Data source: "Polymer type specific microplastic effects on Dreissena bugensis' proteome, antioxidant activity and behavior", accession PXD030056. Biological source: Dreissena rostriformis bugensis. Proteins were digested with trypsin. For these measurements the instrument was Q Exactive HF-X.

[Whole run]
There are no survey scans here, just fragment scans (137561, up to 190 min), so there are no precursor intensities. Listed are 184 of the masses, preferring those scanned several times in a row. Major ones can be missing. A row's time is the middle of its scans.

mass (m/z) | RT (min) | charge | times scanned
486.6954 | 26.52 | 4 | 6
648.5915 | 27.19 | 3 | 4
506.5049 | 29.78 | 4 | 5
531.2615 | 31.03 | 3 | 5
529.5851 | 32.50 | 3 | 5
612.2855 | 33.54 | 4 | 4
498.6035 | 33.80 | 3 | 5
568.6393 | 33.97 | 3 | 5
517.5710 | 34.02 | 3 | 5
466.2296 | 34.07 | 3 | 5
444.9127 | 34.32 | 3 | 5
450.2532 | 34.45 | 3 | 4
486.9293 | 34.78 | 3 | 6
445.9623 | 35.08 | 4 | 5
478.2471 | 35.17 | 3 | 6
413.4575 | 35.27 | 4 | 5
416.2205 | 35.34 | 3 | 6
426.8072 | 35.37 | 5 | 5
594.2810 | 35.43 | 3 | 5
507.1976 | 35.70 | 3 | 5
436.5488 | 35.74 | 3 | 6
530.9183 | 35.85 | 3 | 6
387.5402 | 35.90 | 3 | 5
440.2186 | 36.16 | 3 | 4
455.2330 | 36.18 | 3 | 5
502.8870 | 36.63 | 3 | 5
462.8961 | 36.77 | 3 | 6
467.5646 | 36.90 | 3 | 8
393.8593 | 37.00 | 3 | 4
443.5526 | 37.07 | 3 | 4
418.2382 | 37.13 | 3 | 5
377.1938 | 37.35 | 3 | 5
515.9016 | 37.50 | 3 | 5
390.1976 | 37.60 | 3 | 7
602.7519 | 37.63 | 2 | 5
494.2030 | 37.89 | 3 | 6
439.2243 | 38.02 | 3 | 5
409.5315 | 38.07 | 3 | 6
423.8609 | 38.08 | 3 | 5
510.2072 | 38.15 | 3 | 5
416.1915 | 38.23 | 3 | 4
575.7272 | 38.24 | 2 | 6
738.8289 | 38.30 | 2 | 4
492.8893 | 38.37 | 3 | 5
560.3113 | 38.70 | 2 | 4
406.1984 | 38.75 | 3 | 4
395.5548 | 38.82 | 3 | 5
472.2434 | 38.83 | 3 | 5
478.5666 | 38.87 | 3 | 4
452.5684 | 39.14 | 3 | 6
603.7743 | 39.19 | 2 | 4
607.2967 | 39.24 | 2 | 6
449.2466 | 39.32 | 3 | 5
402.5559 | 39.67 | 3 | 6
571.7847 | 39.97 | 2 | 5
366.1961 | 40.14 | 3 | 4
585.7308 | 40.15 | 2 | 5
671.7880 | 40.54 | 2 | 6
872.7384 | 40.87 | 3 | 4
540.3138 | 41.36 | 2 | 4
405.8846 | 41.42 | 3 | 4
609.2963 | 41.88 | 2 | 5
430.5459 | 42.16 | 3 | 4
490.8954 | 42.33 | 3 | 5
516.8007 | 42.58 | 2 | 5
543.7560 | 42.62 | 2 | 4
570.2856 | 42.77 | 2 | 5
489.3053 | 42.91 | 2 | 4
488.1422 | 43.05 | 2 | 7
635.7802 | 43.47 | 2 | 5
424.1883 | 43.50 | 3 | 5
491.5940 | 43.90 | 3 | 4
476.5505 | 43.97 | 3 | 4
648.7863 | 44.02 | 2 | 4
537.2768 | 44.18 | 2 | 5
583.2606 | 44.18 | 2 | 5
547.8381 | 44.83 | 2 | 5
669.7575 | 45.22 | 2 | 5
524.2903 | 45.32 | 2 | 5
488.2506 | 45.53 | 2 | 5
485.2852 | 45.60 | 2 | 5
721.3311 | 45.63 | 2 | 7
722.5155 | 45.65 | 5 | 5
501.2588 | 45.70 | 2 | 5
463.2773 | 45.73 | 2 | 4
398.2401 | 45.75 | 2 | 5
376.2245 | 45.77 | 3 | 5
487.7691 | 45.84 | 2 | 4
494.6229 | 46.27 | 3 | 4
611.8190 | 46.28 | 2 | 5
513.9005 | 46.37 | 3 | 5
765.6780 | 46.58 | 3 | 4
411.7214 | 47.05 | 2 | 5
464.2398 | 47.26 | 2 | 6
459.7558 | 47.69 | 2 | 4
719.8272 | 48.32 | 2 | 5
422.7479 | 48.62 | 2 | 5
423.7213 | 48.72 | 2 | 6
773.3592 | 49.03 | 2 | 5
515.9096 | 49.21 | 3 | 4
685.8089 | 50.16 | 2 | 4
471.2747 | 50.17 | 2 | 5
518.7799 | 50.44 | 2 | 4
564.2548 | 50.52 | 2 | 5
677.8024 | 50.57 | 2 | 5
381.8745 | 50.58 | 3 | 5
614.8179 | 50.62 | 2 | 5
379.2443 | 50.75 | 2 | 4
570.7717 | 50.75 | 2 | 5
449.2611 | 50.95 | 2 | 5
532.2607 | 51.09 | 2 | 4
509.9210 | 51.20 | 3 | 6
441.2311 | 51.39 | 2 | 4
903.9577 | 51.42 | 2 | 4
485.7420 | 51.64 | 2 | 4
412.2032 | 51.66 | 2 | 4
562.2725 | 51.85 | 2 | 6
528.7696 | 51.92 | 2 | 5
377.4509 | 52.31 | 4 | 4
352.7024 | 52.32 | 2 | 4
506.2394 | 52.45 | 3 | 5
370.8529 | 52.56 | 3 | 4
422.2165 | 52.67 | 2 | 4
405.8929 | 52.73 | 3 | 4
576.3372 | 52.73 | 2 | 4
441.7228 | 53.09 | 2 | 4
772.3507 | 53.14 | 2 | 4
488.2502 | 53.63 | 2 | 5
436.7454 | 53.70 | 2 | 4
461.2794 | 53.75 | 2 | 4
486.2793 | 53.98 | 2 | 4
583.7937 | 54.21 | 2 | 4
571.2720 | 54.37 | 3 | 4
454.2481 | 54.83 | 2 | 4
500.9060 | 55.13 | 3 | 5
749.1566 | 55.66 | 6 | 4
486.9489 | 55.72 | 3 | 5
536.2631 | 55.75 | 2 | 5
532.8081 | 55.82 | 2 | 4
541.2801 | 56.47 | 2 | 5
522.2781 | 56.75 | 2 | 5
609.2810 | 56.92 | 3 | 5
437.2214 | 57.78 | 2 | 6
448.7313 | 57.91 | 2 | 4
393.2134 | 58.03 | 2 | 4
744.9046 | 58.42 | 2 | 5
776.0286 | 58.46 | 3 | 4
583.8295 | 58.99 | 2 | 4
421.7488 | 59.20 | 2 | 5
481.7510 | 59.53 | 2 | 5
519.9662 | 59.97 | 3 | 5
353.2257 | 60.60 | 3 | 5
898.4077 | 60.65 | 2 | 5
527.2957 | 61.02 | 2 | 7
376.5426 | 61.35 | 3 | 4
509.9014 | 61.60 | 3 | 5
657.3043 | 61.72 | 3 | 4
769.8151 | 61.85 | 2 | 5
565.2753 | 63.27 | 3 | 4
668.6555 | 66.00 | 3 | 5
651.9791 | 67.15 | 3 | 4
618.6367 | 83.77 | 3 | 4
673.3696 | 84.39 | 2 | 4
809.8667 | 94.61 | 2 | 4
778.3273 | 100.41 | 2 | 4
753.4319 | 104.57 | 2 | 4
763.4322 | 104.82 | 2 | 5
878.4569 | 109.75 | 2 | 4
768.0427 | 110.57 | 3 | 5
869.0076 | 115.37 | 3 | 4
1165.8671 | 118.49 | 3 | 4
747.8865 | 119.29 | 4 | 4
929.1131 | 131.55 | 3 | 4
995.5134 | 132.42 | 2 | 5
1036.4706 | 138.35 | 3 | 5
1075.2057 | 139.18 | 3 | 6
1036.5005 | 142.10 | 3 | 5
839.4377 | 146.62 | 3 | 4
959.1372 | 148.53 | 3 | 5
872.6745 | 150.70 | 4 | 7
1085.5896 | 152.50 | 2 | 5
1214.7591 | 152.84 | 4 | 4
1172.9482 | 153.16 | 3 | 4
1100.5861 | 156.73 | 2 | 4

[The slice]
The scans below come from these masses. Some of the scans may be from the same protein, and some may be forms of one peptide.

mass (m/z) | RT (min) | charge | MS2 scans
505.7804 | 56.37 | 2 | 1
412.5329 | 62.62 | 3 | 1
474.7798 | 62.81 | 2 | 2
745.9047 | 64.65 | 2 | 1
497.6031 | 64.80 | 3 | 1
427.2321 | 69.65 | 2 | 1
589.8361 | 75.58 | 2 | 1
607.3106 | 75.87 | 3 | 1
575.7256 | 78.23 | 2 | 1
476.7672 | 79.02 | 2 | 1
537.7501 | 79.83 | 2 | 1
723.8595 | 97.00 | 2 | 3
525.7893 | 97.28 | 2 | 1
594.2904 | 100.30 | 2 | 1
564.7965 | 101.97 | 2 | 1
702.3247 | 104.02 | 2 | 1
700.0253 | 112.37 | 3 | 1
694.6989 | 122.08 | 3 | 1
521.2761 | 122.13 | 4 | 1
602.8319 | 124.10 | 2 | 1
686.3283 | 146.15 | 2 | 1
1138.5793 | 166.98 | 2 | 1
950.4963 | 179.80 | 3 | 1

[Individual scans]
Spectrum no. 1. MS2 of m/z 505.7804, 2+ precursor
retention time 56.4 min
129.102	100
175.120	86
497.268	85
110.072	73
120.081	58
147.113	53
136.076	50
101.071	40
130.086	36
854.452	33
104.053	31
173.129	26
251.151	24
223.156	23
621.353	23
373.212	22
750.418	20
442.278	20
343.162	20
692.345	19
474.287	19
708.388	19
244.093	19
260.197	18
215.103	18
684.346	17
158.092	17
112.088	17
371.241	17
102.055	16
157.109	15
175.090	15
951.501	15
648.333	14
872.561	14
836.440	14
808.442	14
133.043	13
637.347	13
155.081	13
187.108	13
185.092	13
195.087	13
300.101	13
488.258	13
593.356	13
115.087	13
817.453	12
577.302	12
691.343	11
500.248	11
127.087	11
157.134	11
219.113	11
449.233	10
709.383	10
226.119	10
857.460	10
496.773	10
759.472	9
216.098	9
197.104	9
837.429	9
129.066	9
Marked peaks:
101.071,imm(Q)
112.088,imm(R-NH3)
120.081,imm(F)
157.109,y1-H2O
158.092,y1-NH3
175.120,y1
197.104,b2-NH3
474.287,b4
496.773,precursor-H2O²⁺
497.268,precursor-NH3²⁺
593.356,a5
621.353,b5
684.346,y5
691.343,b6-NH3
708.388,b6
836.440,b7
837.429,y7-NH3
854.452,y7
Candidate: RGIFFSQR [very strong]

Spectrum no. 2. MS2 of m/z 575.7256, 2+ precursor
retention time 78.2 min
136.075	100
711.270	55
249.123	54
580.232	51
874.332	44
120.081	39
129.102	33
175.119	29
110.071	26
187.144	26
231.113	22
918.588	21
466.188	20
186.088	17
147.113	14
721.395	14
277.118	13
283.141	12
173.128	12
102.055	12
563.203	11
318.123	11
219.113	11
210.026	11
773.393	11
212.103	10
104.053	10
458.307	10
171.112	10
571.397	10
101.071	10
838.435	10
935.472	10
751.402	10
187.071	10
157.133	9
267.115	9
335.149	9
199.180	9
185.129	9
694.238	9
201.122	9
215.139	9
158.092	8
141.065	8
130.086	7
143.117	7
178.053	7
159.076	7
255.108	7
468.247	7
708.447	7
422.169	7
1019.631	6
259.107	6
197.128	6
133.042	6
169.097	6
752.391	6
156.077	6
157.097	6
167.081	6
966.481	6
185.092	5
Marked peaks:
102.055,a1
104.053,imm(M)
120.081,imm(F)
133.042,imm(C(cam))
136.075,imm(Y)
158.092,y1-NH3
175.119,y1
249.123,a2
259.107,b2-H2O
277.118,b2
318.123,y2-NH3
335.149,y2
422.169,b3-H2O
466.188,y3
563.203,y4-NH3
580.232,y4
694.238,y5-NH3
711.270,y5
874.332,y6
Candidate: EFYMNMC(cam)R [very strong]

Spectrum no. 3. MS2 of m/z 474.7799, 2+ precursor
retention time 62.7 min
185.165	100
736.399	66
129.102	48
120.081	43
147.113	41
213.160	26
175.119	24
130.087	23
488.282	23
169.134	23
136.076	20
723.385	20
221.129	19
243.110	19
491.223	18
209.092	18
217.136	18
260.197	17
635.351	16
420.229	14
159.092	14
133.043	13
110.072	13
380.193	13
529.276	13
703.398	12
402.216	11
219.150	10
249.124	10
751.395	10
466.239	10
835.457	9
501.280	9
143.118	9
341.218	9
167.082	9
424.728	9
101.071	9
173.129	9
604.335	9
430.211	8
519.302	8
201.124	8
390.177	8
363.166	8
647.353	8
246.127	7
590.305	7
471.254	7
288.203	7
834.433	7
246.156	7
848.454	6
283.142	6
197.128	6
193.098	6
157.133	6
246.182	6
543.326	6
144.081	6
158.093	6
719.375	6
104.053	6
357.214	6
Marked peaks:
101.071,imm(Q)
120.081,imm(F)
129.102,y1-H2O
130.087,y1-NH3
147.113,y1
185.165,a2
213.160,b2
246.182,y2
357.214,y3-NH3
363.166,internal TFN
390.177,internal FNQ
471.254,y4-NH3
488.282,y4
491.223,internal TFNQ
635.351,y5
719.375,y6-NH3
736.399,y6
Candidate: LVTFNQVK [very strong]

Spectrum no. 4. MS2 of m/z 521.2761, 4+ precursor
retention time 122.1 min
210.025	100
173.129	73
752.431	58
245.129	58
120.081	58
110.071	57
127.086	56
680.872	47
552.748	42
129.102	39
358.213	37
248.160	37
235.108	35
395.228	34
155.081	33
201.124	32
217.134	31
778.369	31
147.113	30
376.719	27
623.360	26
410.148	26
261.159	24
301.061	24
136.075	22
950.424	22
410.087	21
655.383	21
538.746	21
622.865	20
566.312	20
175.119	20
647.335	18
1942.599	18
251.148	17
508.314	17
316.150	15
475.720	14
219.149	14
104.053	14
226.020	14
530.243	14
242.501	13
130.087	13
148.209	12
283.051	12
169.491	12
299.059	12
Marked peaks:
104.053,imm(M)
110.071,imm(H)
120.081,imm(F)
127.086,a2
129.102,y1-H2O
130.087,y1-NH3
147.113,y1
155.081,b2
248.160,y2
358.213,internal IPF
376.719,y6²⁺
395.228,y3
508.314,y4
552.748,b11²⁺
655.383,y5
752.431,y6
Candidate: GPSSEAMHLGHLIPFIFTK [strong]

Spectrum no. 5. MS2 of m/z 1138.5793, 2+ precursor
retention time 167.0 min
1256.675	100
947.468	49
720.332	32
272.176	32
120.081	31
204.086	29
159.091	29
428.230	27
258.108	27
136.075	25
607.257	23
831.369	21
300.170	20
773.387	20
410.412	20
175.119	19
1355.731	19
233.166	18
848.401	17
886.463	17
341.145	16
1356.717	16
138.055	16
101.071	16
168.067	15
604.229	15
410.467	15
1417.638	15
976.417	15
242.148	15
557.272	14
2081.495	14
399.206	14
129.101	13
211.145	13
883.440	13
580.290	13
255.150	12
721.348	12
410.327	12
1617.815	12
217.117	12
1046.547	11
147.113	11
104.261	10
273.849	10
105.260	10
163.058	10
Marked peaks:
101.071,imm(Q)
120.081,imm(F)
129.101,y1-H2O
147.113,y1
159.091,imm(W)
211.145,internal PL
242.148,internal LQ
258.108,internal QE
272.176,a2
300.170,b2
428.230,b3
557.272,b4
607.257,y5
720.332,y6
831.369,y7-NH3
848.401,y7
947.468,y8
1046.547,y9
1256.675,y11
1355.731,y12
1617.815,y14
Candidate: WLQETFDVPLVVQLTDDEK isolated at M+1 [very strong]

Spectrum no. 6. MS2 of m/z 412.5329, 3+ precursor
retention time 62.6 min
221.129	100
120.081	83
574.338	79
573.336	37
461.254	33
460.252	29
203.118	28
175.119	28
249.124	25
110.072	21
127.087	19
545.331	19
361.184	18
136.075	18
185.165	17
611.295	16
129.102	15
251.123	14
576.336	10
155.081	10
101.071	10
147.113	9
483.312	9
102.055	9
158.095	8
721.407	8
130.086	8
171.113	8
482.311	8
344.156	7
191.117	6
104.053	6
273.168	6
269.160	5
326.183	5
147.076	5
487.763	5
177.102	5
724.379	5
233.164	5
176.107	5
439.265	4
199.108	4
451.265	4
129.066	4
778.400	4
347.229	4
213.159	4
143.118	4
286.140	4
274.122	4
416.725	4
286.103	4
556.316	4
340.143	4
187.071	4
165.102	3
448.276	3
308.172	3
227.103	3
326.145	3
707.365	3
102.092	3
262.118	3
Marked peaks:
102.055,imm(E)
104.053,imm(M)
110.072,imm(H)
127.087,a2
155.081,b2
269.160,y2
308.172,y3-H2O
326.183,y3
439.265,y4
707.365,y6
778.400,y7
Candidate: GPSSEAMHLGHL [strong]

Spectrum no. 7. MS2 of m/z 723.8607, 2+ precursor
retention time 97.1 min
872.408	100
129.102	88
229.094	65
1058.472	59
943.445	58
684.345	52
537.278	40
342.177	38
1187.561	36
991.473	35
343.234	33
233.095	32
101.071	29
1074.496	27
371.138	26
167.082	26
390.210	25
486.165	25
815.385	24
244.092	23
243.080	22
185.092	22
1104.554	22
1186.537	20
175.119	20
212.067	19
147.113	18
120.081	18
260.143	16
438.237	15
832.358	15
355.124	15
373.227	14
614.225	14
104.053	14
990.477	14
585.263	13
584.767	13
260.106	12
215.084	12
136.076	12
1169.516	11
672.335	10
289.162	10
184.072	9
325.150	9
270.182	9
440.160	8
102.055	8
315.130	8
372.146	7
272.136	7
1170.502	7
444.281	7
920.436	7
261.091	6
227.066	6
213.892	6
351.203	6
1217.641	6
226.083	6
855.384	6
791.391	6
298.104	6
Marked peaks:
102.055,imm(E)
104.053,imm(M)
120.081,imm(F)
129.102,y1-H2O
147.113,y1
260.143,b2
351.203,y3
373.227,b3
438.237,y4
672.335,y6
832.358,y7
991.473,b8-H2O
1074.496,y9
Candidate: MKIELC(cam)SFSGFK [very strong]
Probable second peptide in the scan: NNLIAEC(cam)WTPVK [z=2] - b2 229.094, b3 342.177, y3 343.234, y4 444.281, y8 990.477

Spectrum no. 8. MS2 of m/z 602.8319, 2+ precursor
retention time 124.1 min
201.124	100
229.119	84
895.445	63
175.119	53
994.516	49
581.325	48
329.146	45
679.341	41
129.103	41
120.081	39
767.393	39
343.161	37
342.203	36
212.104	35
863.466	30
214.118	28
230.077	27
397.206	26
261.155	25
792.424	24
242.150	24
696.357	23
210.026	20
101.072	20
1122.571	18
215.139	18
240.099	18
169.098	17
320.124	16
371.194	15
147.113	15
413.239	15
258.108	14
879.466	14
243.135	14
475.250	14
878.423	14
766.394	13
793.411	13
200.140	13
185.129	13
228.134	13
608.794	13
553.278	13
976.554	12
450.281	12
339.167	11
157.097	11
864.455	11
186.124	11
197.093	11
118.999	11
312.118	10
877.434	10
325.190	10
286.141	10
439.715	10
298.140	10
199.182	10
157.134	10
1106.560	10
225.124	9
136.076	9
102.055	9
Marked peaks:
120.081,imm(F)
129.103,y1-H2O
147.113,y1
201.124,a2
229.119,b2
242.150,internal ALG
261.155,y2
320.124,internal GFD
329.146,internal DVN
342.203,b3
413.239,b4
475.250,y4
679.341,y6
792.424,y7
863.466,y8
976.554,y9
Candidate: DIIALGFDVNK [very strong]

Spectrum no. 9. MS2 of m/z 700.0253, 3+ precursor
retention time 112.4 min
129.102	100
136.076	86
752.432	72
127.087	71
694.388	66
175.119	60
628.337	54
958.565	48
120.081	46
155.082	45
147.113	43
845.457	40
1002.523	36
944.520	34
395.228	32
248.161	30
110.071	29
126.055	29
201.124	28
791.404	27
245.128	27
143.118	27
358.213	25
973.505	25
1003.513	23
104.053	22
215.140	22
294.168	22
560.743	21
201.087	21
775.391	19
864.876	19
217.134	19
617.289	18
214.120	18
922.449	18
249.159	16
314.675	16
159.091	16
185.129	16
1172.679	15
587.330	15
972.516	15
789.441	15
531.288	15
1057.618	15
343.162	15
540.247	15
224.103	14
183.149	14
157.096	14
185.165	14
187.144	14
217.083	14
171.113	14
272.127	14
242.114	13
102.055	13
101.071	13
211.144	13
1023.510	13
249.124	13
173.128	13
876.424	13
Relative to scan 4, this peptide measures about 15.98 Da heavier. The peaks in common include scan 4's b2, y1, y2, y3 and y6. Moved by the same mass, divided by the ion's charge: scan 4's b11²⁺ to 560.743.
Marked peaks:
102.055,imm(E)
104.053,imm(M)
110.071,imm(H)
120.081,imm(F)
127.087,a2
129.102,y1-H2O
147.113,y1
155.082,b2
214.120,a3
224.103,b3-H2O
242.114,b3
248.161,y2
272.127,internal PSS
358.213,internal IPF
395.228,y3
560.743,b11²⁺
617.289,b12²⁺
752.432,y6
972.516,y17²⁺
1172.679,y10
Candidate: GPSSEAM(ox)HLGHLIPFIFTK [strong]

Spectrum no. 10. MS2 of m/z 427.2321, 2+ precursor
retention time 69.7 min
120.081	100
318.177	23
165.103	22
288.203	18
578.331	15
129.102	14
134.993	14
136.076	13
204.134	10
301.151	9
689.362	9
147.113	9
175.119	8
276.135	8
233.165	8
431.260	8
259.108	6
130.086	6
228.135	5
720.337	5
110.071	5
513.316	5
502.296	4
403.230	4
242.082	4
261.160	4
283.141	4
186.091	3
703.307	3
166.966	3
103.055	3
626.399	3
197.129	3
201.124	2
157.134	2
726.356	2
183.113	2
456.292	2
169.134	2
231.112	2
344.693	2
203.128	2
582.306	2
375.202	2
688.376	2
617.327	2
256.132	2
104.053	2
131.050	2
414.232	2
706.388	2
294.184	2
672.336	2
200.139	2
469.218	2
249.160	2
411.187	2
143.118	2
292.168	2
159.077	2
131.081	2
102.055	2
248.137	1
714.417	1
Marked peaks:
120.081,imm(F)
129.102,y1-H2O
130.086,y1-NH3
147.113,y1
200.139,internal IN-CO
204.134,y2
228.135,internal IN
233.165,internal FI-CO
248.137,a2
259.108,b2-NH3
261.160,internal FI
276.135,b2
301.151,y3-NH3
318.177,y3
375.202,internal FIN
414.232,y4-NH3
431.260,y4
578.331,y5
689.362,y6-NH3
706.388,y6
Candidate: FQFINGK [very strong]

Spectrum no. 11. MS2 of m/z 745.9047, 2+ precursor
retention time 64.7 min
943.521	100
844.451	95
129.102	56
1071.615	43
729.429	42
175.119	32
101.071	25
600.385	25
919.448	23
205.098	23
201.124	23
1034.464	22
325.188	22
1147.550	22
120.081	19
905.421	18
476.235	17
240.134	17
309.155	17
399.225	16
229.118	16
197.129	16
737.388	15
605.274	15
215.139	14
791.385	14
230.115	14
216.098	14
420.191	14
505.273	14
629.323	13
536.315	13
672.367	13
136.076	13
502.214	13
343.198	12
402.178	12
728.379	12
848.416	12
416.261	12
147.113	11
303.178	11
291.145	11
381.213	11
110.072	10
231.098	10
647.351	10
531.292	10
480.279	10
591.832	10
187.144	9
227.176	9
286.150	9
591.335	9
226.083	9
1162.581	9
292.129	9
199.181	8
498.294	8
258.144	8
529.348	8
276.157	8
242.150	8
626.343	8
Marked peaks: no ion series assigned
Candidate: unidentified

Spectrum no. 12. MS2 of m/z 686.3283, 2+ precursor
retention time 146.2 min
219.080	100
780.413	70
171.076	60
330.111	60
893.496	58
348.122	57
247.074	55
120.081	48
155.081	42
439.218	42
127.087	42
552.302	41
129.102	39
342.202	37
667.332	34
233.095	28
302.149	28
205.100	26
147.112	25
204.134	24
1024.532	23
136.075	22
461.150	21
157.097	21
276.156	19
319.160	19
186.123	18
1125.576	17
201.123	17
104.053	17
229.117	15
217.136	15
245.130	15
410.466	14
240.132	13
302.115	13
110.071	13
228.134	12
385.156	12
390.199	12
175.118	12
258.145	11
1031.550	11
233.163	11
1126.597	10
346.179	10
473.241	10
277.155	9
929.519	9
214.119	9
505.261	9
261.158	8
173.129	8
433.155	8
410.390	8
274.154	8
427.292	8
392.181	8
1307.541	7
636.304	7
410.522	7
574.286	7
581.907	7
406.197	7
Marked peaks:
104.053,imm(M)
129.102,y1-H2O
136.075,imm(Y)
147.112,y1
201.123,internal LD-CO
205.100,internal MT-CO
217.136,internal MI-CO
219.080,a2
229.117,internal LD
233.095,internal MT
245.130,internal MI
247.074,b2
258.145,y2-H2O
276.156,y2
277.155,internal LY
330.111,b3-H2O
342.202,internal ILD
346.179,internal TMI
348.122,b3
392.181,internal DLY
406.197,internal LYE
439.218,y3
461.150,b4-H2O
473.241,internal MILD
505.261,internal LDLY
552.302,y4
667.332,y5
780.413,y6
893.496,y7
1024.532,y8
1125.576,y9
Candidate: DMTMILDLYEK [very strong]

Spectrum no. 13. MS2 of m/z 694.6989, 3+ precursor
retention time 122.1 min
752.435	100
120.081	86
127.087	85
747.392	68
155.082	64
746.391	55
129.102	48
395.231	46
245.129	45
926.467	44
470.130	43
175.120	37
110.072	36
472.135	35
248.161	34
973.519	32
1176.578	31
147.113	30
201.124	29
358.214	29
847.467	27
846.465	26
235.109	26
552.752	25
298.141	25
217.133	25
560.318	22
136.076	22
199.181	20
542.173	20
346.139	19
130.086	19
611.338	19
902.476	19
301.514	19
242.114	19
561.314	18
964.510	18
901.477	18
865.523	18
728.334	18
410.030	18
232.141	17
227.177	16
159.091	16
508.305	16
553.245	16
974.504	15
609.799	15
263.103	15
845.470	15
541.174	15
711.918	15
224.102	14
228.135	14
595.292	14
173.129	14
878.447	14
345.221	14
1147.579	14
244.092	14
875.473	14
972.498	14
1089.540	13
Same neutral mass as scan 4, at another charge and at about the same time. The peaks in common include that scan's b2, b11²⁺, y1, y2, y3 and y6.
Marked peaks:
110.072,imm(H)
120.081,imm(F)
127.087,a2
129.102,y1-H2O
130.086,y1-NH3
147.113,y1
155.082,b2
224.102,b3-H2O
242.114,b3
248.161,y2
358.214,internal IPF
395.231,y3
552.752,b11²⁺
711.918,y12²⁺
752.435,y6
865.523,y7
964.510,y17²⁺
Candidate: GPSSEAMHLGHLIPFIFTK [very strong]

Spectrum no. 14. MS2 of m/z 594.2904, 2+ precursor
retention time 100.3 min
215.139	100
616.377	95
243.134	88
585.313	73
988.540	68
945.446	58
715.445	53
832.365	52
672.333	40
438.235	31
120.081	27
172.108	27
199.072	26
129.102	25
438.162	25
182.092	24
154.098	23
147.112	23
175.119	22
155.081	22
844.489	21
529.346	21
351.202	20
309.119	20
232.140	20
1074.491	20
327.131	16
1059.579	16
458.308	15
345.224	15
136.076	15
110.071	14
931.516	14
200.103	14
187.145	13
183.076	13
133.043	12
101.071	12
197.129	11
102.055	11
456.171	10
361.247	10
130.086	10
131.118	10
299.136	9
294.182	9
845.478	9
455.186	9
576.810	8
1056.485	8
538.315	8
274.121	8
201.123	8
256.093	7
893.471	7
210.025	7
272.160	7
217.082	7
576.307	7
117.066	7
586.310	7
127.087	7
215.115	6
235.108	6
Against scan 7, the neutral mass is about 259.14 Da lighter. Shared peaks include that scan's y1, y3, y4, y6, y7 and y9.
Marked peaks:
102.055,imm(E)
120.081,imm(F)
129.102,y1-H2O
130.086,y1-NH3
133.043,imm(C(cam))
147.112,y1
215.139,a2
243.134,b2
294.182,y2
351.202,y3
438.235,y4
672.333,y6
832.365,y7
945.446,y8
1056.485,y9-H2O
1074.491,y9
Candidate: IELC(cam)SFSGFK [very strong]

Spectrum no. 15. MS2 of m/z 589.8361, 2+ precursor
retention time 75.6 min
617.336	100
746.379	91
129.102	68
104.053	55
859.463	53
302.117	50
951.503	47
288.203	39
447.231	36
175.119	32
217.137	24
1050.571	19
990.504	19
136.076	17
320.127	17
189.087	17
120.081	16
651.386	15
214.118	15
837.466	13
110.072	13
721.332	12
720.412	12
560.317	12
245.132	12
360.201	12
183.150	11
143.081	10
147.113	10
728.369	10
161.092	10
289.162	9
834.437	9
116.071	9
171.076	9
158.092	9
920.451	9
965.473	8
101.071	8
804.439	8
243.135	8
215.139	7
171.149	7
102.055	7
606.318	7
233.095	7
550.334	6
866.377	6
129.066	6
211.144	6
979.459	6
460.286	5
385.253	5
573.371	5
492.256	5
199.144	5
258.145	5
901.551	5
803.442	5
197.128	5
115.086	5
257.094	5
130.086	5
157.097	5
Marked peaks:
136.076,imm(Y)
158.092,y1-NH3
175.119,y1
211.144,b2-NH3
550.334,y4
651.386,y5
837.466,y6
951.503,y7
1050.571,y8
Candidate: KVNWTVLYR [very strong]

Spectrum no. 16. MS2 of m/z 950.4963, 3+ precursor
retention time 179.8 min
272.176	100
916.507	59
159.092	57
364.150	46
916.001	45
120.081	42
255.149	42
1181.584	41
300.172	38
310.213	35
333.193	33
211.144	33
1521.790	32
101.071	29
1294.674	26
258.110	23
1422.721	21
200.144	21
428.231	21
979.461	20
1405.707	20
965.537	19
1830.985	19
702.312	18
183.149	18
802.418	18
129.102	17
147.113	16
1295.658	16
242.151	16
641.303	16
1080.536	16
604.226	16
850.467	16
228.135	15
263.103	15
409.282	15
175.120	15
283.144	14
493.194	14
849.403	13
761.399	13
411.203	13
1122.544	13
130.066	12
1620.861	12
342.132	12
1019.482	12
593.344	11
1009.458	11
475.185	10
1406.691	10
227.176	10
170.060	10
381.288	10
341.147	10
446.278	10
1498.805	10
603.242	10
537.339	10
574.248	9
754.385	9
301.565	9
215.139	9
Marked peaks:
101.071,imm(Q)
120.081,imm(F)
129.102,y1-H2O
147.113,y1
159.092,imm(W)
183.149,internal PL-CO
211.144,internal PL
215.139,internal LT
228.135,internal VQ
242.151,internal LQ
258.110,internal QE
263.103,internal FD
272.176,a2
300.172,b2
310.213,internal VPL
333.193,y2
364.150,internal TFD
409.282,internal VPLV
411.203,b3-NH3
428.231,b3
446.278,y3
493.194,internal ETFD
537.339,internal PLVVQ
593.344,y4
761.399,y12²⁺
802.418,y13-NH3²⁺
916.001,y15²⁺
916.507,y15²⁺ 13C
965.537,y16²⁺
1019.482,b8
1080.536,y8
1181.584,y9
1294.674,y10
1405.707,y11-NH3
1422.721,y11
1521.790,y12
1620.861,y13
1830.985,y15
Candidate: WLQETFDVPLVVQLTDDEKFLWK [very strong]

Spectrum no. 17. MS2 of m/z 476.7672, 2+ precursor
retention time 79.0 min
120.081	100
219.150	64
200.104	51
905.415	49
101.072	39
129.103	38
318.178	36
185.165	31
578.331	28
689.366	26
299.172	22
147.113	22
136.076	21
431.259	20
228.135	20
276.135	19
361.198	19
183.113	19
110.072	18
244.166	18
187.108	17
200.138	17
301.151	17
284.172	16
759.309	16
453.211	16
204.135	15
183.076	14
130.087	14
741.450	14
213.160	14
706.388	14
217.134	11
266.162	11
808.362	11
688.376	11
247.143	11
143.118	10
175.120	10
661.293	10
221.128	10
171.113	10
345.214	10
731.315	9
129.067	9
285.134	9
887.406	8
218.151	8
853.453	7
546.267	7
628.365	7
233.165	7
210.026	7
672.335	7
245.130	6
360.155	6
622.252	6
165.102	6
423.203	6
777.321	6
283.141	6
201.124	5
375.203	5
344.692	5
Against scan 10, the neutral mass is about 99.07 Da heavier. Shared peaks include that scan's y1, y2, y3, y4, y5 and y6. Moved by the same mass: that scan's b2 to 375.203 (b3 here).
Marked peaks:
101.072,imm(Q)
120.081,imm(F)
129.103,y1-H2O
130.087,y1-NH3
147.113,y1
187.108,y2-NH3
204.135,y2
219.150,a2
247.143,b2
301.151,y3-NH3
318.178,y3
375.203,b3
423.203,internal FQF
431.259,y4
578.331,y5
689.366,y6-NH3
706.388,y6
853.453,y7
Candidate: VFQFINGK [very strong]
Probable second peptide in the scan: GAVAQVPFDDFHK [z=3] - b2 129.067, b3 228.135, y2 284.172, b4 299.172, y4 546.267, y5 661.293, y6 808.362, y7 905.415

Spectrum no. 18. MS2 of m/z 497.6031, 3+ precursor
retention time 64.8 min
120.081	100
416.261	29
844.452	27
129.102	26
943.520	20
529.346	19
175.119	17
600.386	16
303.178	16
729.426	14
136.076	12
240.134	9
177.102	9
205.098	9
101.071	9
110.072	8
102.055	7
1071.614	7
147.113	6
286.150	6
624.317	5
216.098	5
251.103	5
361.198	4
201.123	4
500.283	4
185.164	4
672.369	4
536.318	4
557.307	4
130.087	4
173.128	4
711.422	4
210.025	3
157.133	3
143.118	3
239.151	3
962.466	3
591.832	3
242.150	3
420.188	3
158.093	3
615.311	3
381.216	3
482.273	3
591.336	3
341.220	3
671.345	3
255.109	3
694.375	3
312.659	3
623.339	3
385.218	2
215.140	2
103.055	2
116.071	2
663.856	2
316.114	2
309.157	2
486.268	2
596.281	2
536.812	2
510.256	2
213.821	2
Marked peaks: no ion series assigned
Candidate: unknown

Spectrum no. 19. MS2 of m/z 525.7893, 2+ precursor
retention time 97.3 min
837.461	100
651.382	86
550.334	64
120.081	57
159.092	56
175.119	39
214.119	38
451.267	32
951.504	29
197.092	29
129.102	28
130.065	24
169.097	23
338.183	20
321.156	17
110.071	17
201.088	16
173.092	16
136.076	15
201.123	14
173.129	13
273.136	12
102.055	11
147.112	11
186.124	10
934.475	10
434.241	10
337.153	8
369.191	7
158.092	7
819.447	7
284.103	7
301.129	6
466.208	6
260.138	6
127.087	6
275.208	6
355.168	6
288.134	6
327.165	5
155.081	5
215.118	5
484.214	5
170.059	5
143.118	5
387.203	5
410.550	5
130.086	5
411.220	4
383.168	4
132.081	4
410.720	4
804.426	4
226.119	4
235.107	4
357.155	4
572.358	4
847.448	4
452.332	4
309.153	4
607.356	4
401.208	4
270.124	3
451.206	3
Compared with scan 15, this peptide measures about 128.09 Da lighter. The peaks in common include scan 15's y1, y4, y5, y6 and y7.
Marked peaks:
136.076,imm(Y)
158.092,y1-NH3
159.092,imm(W)
173.129,internal TV-CO
175.119,y1
186.124,a2
197.092,b2-NH3
201.123,internal TV
214.119,b2
260.138,internal WT-CO
270.124,internal WT-H2O
273.136,internal NW-CO
288.134,internal WT
301.129,internal NW
321.156,y2-NH3
338.183,y2
369.191,internal WTV-H2O
383.168,b3-NH3
387.203,internal WTV
410.720,y6-NH3²⁺
411.220,y6-NH3²⁺ 13C
434.241,y3-NH3
451.267,y3
484.214,b4-NH3
550.334,y4
651.382,y5
819.447,y6-H2O
837.461,y6
934.475,y7-NH3
951.504,y7
Candidate: VNWTVLYR [very strong]

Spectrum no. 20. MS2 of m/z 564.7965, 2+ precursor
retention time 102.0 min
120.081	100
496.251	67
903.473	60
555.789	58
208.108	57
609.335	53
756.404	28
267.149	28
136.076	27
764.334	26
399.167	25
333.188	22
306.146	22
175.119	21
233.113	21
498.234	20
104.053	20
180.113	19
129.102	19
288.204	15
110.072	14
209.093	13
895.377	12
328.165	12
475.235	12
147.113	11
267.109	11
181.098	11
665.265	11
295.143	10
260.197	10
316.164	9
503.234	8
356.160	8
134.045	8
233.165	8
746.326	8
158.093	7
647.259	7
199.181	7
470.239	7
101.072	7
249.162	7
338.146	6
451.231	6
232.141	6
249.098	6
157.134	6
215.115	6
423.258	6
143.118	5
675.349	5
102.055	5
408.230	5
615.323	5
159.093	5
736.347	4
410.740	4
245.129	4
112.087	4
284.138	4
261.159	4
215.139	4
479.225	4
Marked peaks:
101.072,a1
112.087,imm(R-NH3)
120.081,imm(F)
136.076,imm(Y)
158.093,y1-NH3
175.119,y1
208.108,b2-H2O
209.093,b2-NH3
215.115,y2-NH3
232.141,y2
233.165,internal FL-CO
245.129,internal PF
261.159,internal FL
267.149,internal FF-CO
295.143,internal FF
316.164,y3-NH3
333.188,y3
356.160,b3-NH3
408.230,internal FFL
479.225,y4-NH3
496.251,y4
503.234,b4-NH3
555.789,precursor-H2O²⁺
609.335,y5
615.323,b5-H2O
756.404,y6
903.473,y7
Candidate: QPFFLYTGR [very strong]

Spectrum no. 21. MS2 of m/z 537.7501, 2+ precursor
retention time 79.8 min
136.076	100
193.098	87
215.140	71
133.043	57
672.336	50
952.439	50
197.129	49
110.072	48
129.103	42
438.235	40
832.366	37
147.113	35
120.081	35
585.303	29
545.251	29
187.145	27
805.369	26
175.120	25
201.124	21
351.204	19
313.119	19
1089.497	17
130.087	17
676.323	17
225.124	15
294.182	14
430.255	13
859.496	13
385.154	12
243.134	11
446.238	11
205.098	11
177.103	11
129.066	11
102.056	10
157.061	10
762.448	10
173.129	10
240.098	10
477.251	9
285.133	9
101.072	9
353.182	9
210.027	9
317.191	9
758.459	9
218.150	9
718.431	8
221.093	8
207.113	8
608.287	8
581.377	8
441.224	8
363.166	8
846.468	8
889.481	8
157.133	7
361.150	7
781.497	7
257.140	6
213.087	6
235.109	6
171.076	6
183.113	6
Against scan 14, this peptide measures about 113.08 Da lighter. Recurring here: that scan's y1, y2, y3, y4, y6 and y7.
Marked peaks:
102.056,a1
120.081,imm(F)
129.103,y1-H2O
130.087,y1-NH3
133.043,imm(C(cam))
147.113,y1
215.140,a2
225.124,b2-H2O
243.134,b2
294.182,y2
351.204,y3
385.154,b3-H2O
438.235,y4
585.303,y5
672.336,y6
832.366,y7
Candidate: ELC(cam)SFSGFK [very strong]

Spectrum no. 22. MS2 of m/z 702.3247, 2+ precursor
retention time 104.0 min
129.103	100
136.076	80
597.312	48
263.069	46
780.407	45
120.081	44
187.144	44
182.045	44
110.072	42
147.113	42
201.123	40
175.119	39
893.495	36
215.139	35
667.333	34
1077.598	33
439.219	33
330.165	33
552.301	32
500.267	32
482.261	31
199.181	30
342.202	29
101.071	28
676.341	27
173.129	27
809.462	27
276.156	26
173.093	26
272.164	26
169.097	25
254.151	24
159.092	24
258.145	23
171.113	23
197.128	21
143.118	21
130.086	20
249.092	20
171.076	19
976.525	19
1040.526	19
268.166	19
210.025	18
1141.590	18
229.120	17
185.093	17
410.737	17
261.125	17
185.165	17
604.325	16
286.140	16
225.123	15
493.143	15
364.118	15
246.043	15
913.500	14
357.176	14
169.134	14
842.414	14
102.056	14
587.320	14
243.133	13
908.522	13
Against scan 12, the neutral mass is about 31.99 Da heavier. Shared peaks include that scan's y1, y2, y3, y4, y5, y6 and y7.
Marked peaks:
102.056,imm(E)
129.103,y1-H2O
130.086,y1-NH3
136.076,imm(Y)
147.113,y1
258.145,y2-H2O
263.069,b2
276.156,y2
342.202,internal ILD
364.118,b3
439.219,y3
493.143,b4-H2O
552.301,y4
667.333,y5
780.407,y6
893.495,y7
1040.526,y8
1141.590,y9
Candidate: DM(ox)TM(ox)ILDLYEK [very strong]

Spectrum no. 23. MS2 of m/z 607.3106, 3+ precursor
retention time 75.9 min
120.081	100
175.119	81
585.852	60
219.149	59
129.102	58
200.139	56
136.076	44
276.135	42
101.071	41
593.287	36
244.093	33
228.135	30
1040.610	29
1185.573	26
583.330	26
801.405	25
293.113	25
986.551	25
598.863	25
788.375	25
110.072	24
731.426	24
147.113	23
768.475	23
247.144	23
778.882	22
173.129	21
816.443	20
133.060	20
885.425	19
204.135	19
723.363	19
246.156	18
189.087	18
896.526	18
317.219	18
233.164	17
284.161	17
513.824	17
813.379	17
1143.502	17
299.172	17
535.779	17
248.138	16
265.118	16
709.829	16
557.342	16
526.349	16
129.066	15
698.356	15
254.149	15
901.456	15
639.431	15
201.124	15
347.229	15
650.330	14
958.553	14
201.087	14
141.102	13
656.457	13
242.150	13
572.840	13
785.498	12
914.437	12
Compared with scan 17, this peptide measures about 867.39 Da heavier. Shared peaks include scan 17's b2, y1 and y2. Moved by the same mass: that scan's y3 to 1185.573 (y11 here).
Marked peaks:
101.071,imm(Q)
110.072,imm(H)
120.081,imm(F)
129.102,y1-H2O
147.113,y1
204.135,y2
219.149,a2
247.144,b2
317.219,y3
535.779,y10²⁺
593.287,y11²⁺
723.363,y13²⁺
778.882,y14-NH3²⁺
885.425,y8
1185.573,y11
Candidate: VFQFIN(deam)GKC(cam)EAAHLGK [very strong]

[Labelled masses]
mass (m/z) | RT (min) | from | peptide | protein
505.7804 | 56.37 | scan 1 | RGIFFSQR | Tryptophan--tRNA ligase, cytoplasmic (A0A9D4R5M3)
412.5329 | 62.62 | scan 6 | GPSSEAMHLGHL | Tryptophan--tRNA ligase, cytoplasmic (A0A9D4R5M3)
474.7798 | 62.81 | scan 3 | LVTFNQVK | Tryptophan--tRNA ligase, cytoplasmic (A0A9D4R5M3)
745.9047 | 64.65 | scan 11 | no label | -
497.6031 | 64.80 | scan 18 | no label | -
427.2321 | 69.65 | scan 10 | FQFINGK | Large ribosomal subunit protein eL24 (A0A9D4CQJ4)
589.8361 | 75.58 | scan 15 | KVNWTVLYR | Large ribosomal subunit protein eL24 (A0A9D4CQJ4)
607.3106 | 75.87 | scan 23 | VFQFIN(deam)GKC(cam)EAAHLGK | Large ribosomal subunit protein eL24 (A0A9D4CQJ4)
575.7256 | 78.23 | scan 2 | EFYMNMC(cam)R | Tryptophan--tRNA ligase, cytoplasmic (A0A9D4R5M3)
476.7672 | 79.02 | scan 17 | VFQFINGK | Large ribosomal subunit protein eL24 (A0A9D4CQJ4)
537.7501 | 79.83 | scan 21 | ELC(cam)SFSGFK | Large ribosomal subunit protein eL24 (A0A9D4CQJ4)
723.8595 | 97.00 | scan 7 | MKIELC(cam)SFSGFK | Large ribosomal subunit protein eL24 (A0A9D4CQJ4)
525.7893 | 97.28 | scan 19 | VNWTVLYR | Large ribosomal subunit protein eL24 (A0A9D4CQJ4)
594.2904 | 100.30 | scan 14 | IELC(cam)SFSGFK | Large ribosomal subunit protein eL24 (A0A9D4CQJ4)
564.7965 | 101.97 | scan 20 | QPFFLYTGR | Tryptophan--tRNA ligase, cytoplasmic (A0A9D4R5M3)
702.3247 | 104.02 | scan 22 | DM(ox)TM(ox)ILDLYEK | Tryptophan--tRNA ligase, cytoplasmic (A0A9D4R5M3)
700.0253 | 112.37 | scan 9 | GPSSEAM(ox)HLGHLIPFIFTK | Tryptophan--tRNA ligase, cytoplasmic (A0A9D4R5M3)
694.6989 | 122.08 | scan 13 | GPSSEAMHLGHLIPFIFTK | Tryptophan--tRNA ligase, cytoplasmic (A0A9D4R5M3)
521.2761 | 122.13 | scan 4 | GPSSEAMHLGHLIPFIFTK | Tryptophan--tRNA ligase, cytoplasmic (A0A9D4R5M3)
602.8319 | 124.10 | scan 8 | DIIALGFDVNK | Tryptophan--tRNA ligase, cytoplasmic (A0A9D4R5M3)
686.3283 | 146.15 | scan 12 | DMTMILDLYEK | Tryptophan--tRNA ligase, cytoplasmic (A0A9D4R5M3)
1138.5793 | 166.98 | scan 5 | WLQETFDVPLVVQLTDDEK isolated at M+1 | Tryptophan--tRNA ligase, cytoplasmic (A0A9D4R5M3)
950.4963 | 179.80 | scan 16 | WLQETFDVPLVVQLTDDEKFLWK | Tryptophan--tRNA ligase, cytoplasmic (A0A9D4R5M3)

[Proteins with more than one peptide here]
- Scans 1, 2, 3, 4, 5, 6, 8, 9, 12, 13, 16, 20 and 22: 10 peptides of Tryptophan--tRNA ligase, cytoplasmic (DPMN_097311, A0A9D4R5M3, Dreissena polymorpha). These scans cover residues 73-91, 93-143, 160-170, 185-192 and 196-203 of its 409 residues.
- Scans 7, 10, 14, 15, 17, 19, 21 and 23: 8 peptides of Large ribosomal subunit protein eL24 (DPMN_055315, A0A9D4CQJ4, Dreissena polymorpha). These scans cover residues 1-12, 28-43 and 48-56 of its 154 residues.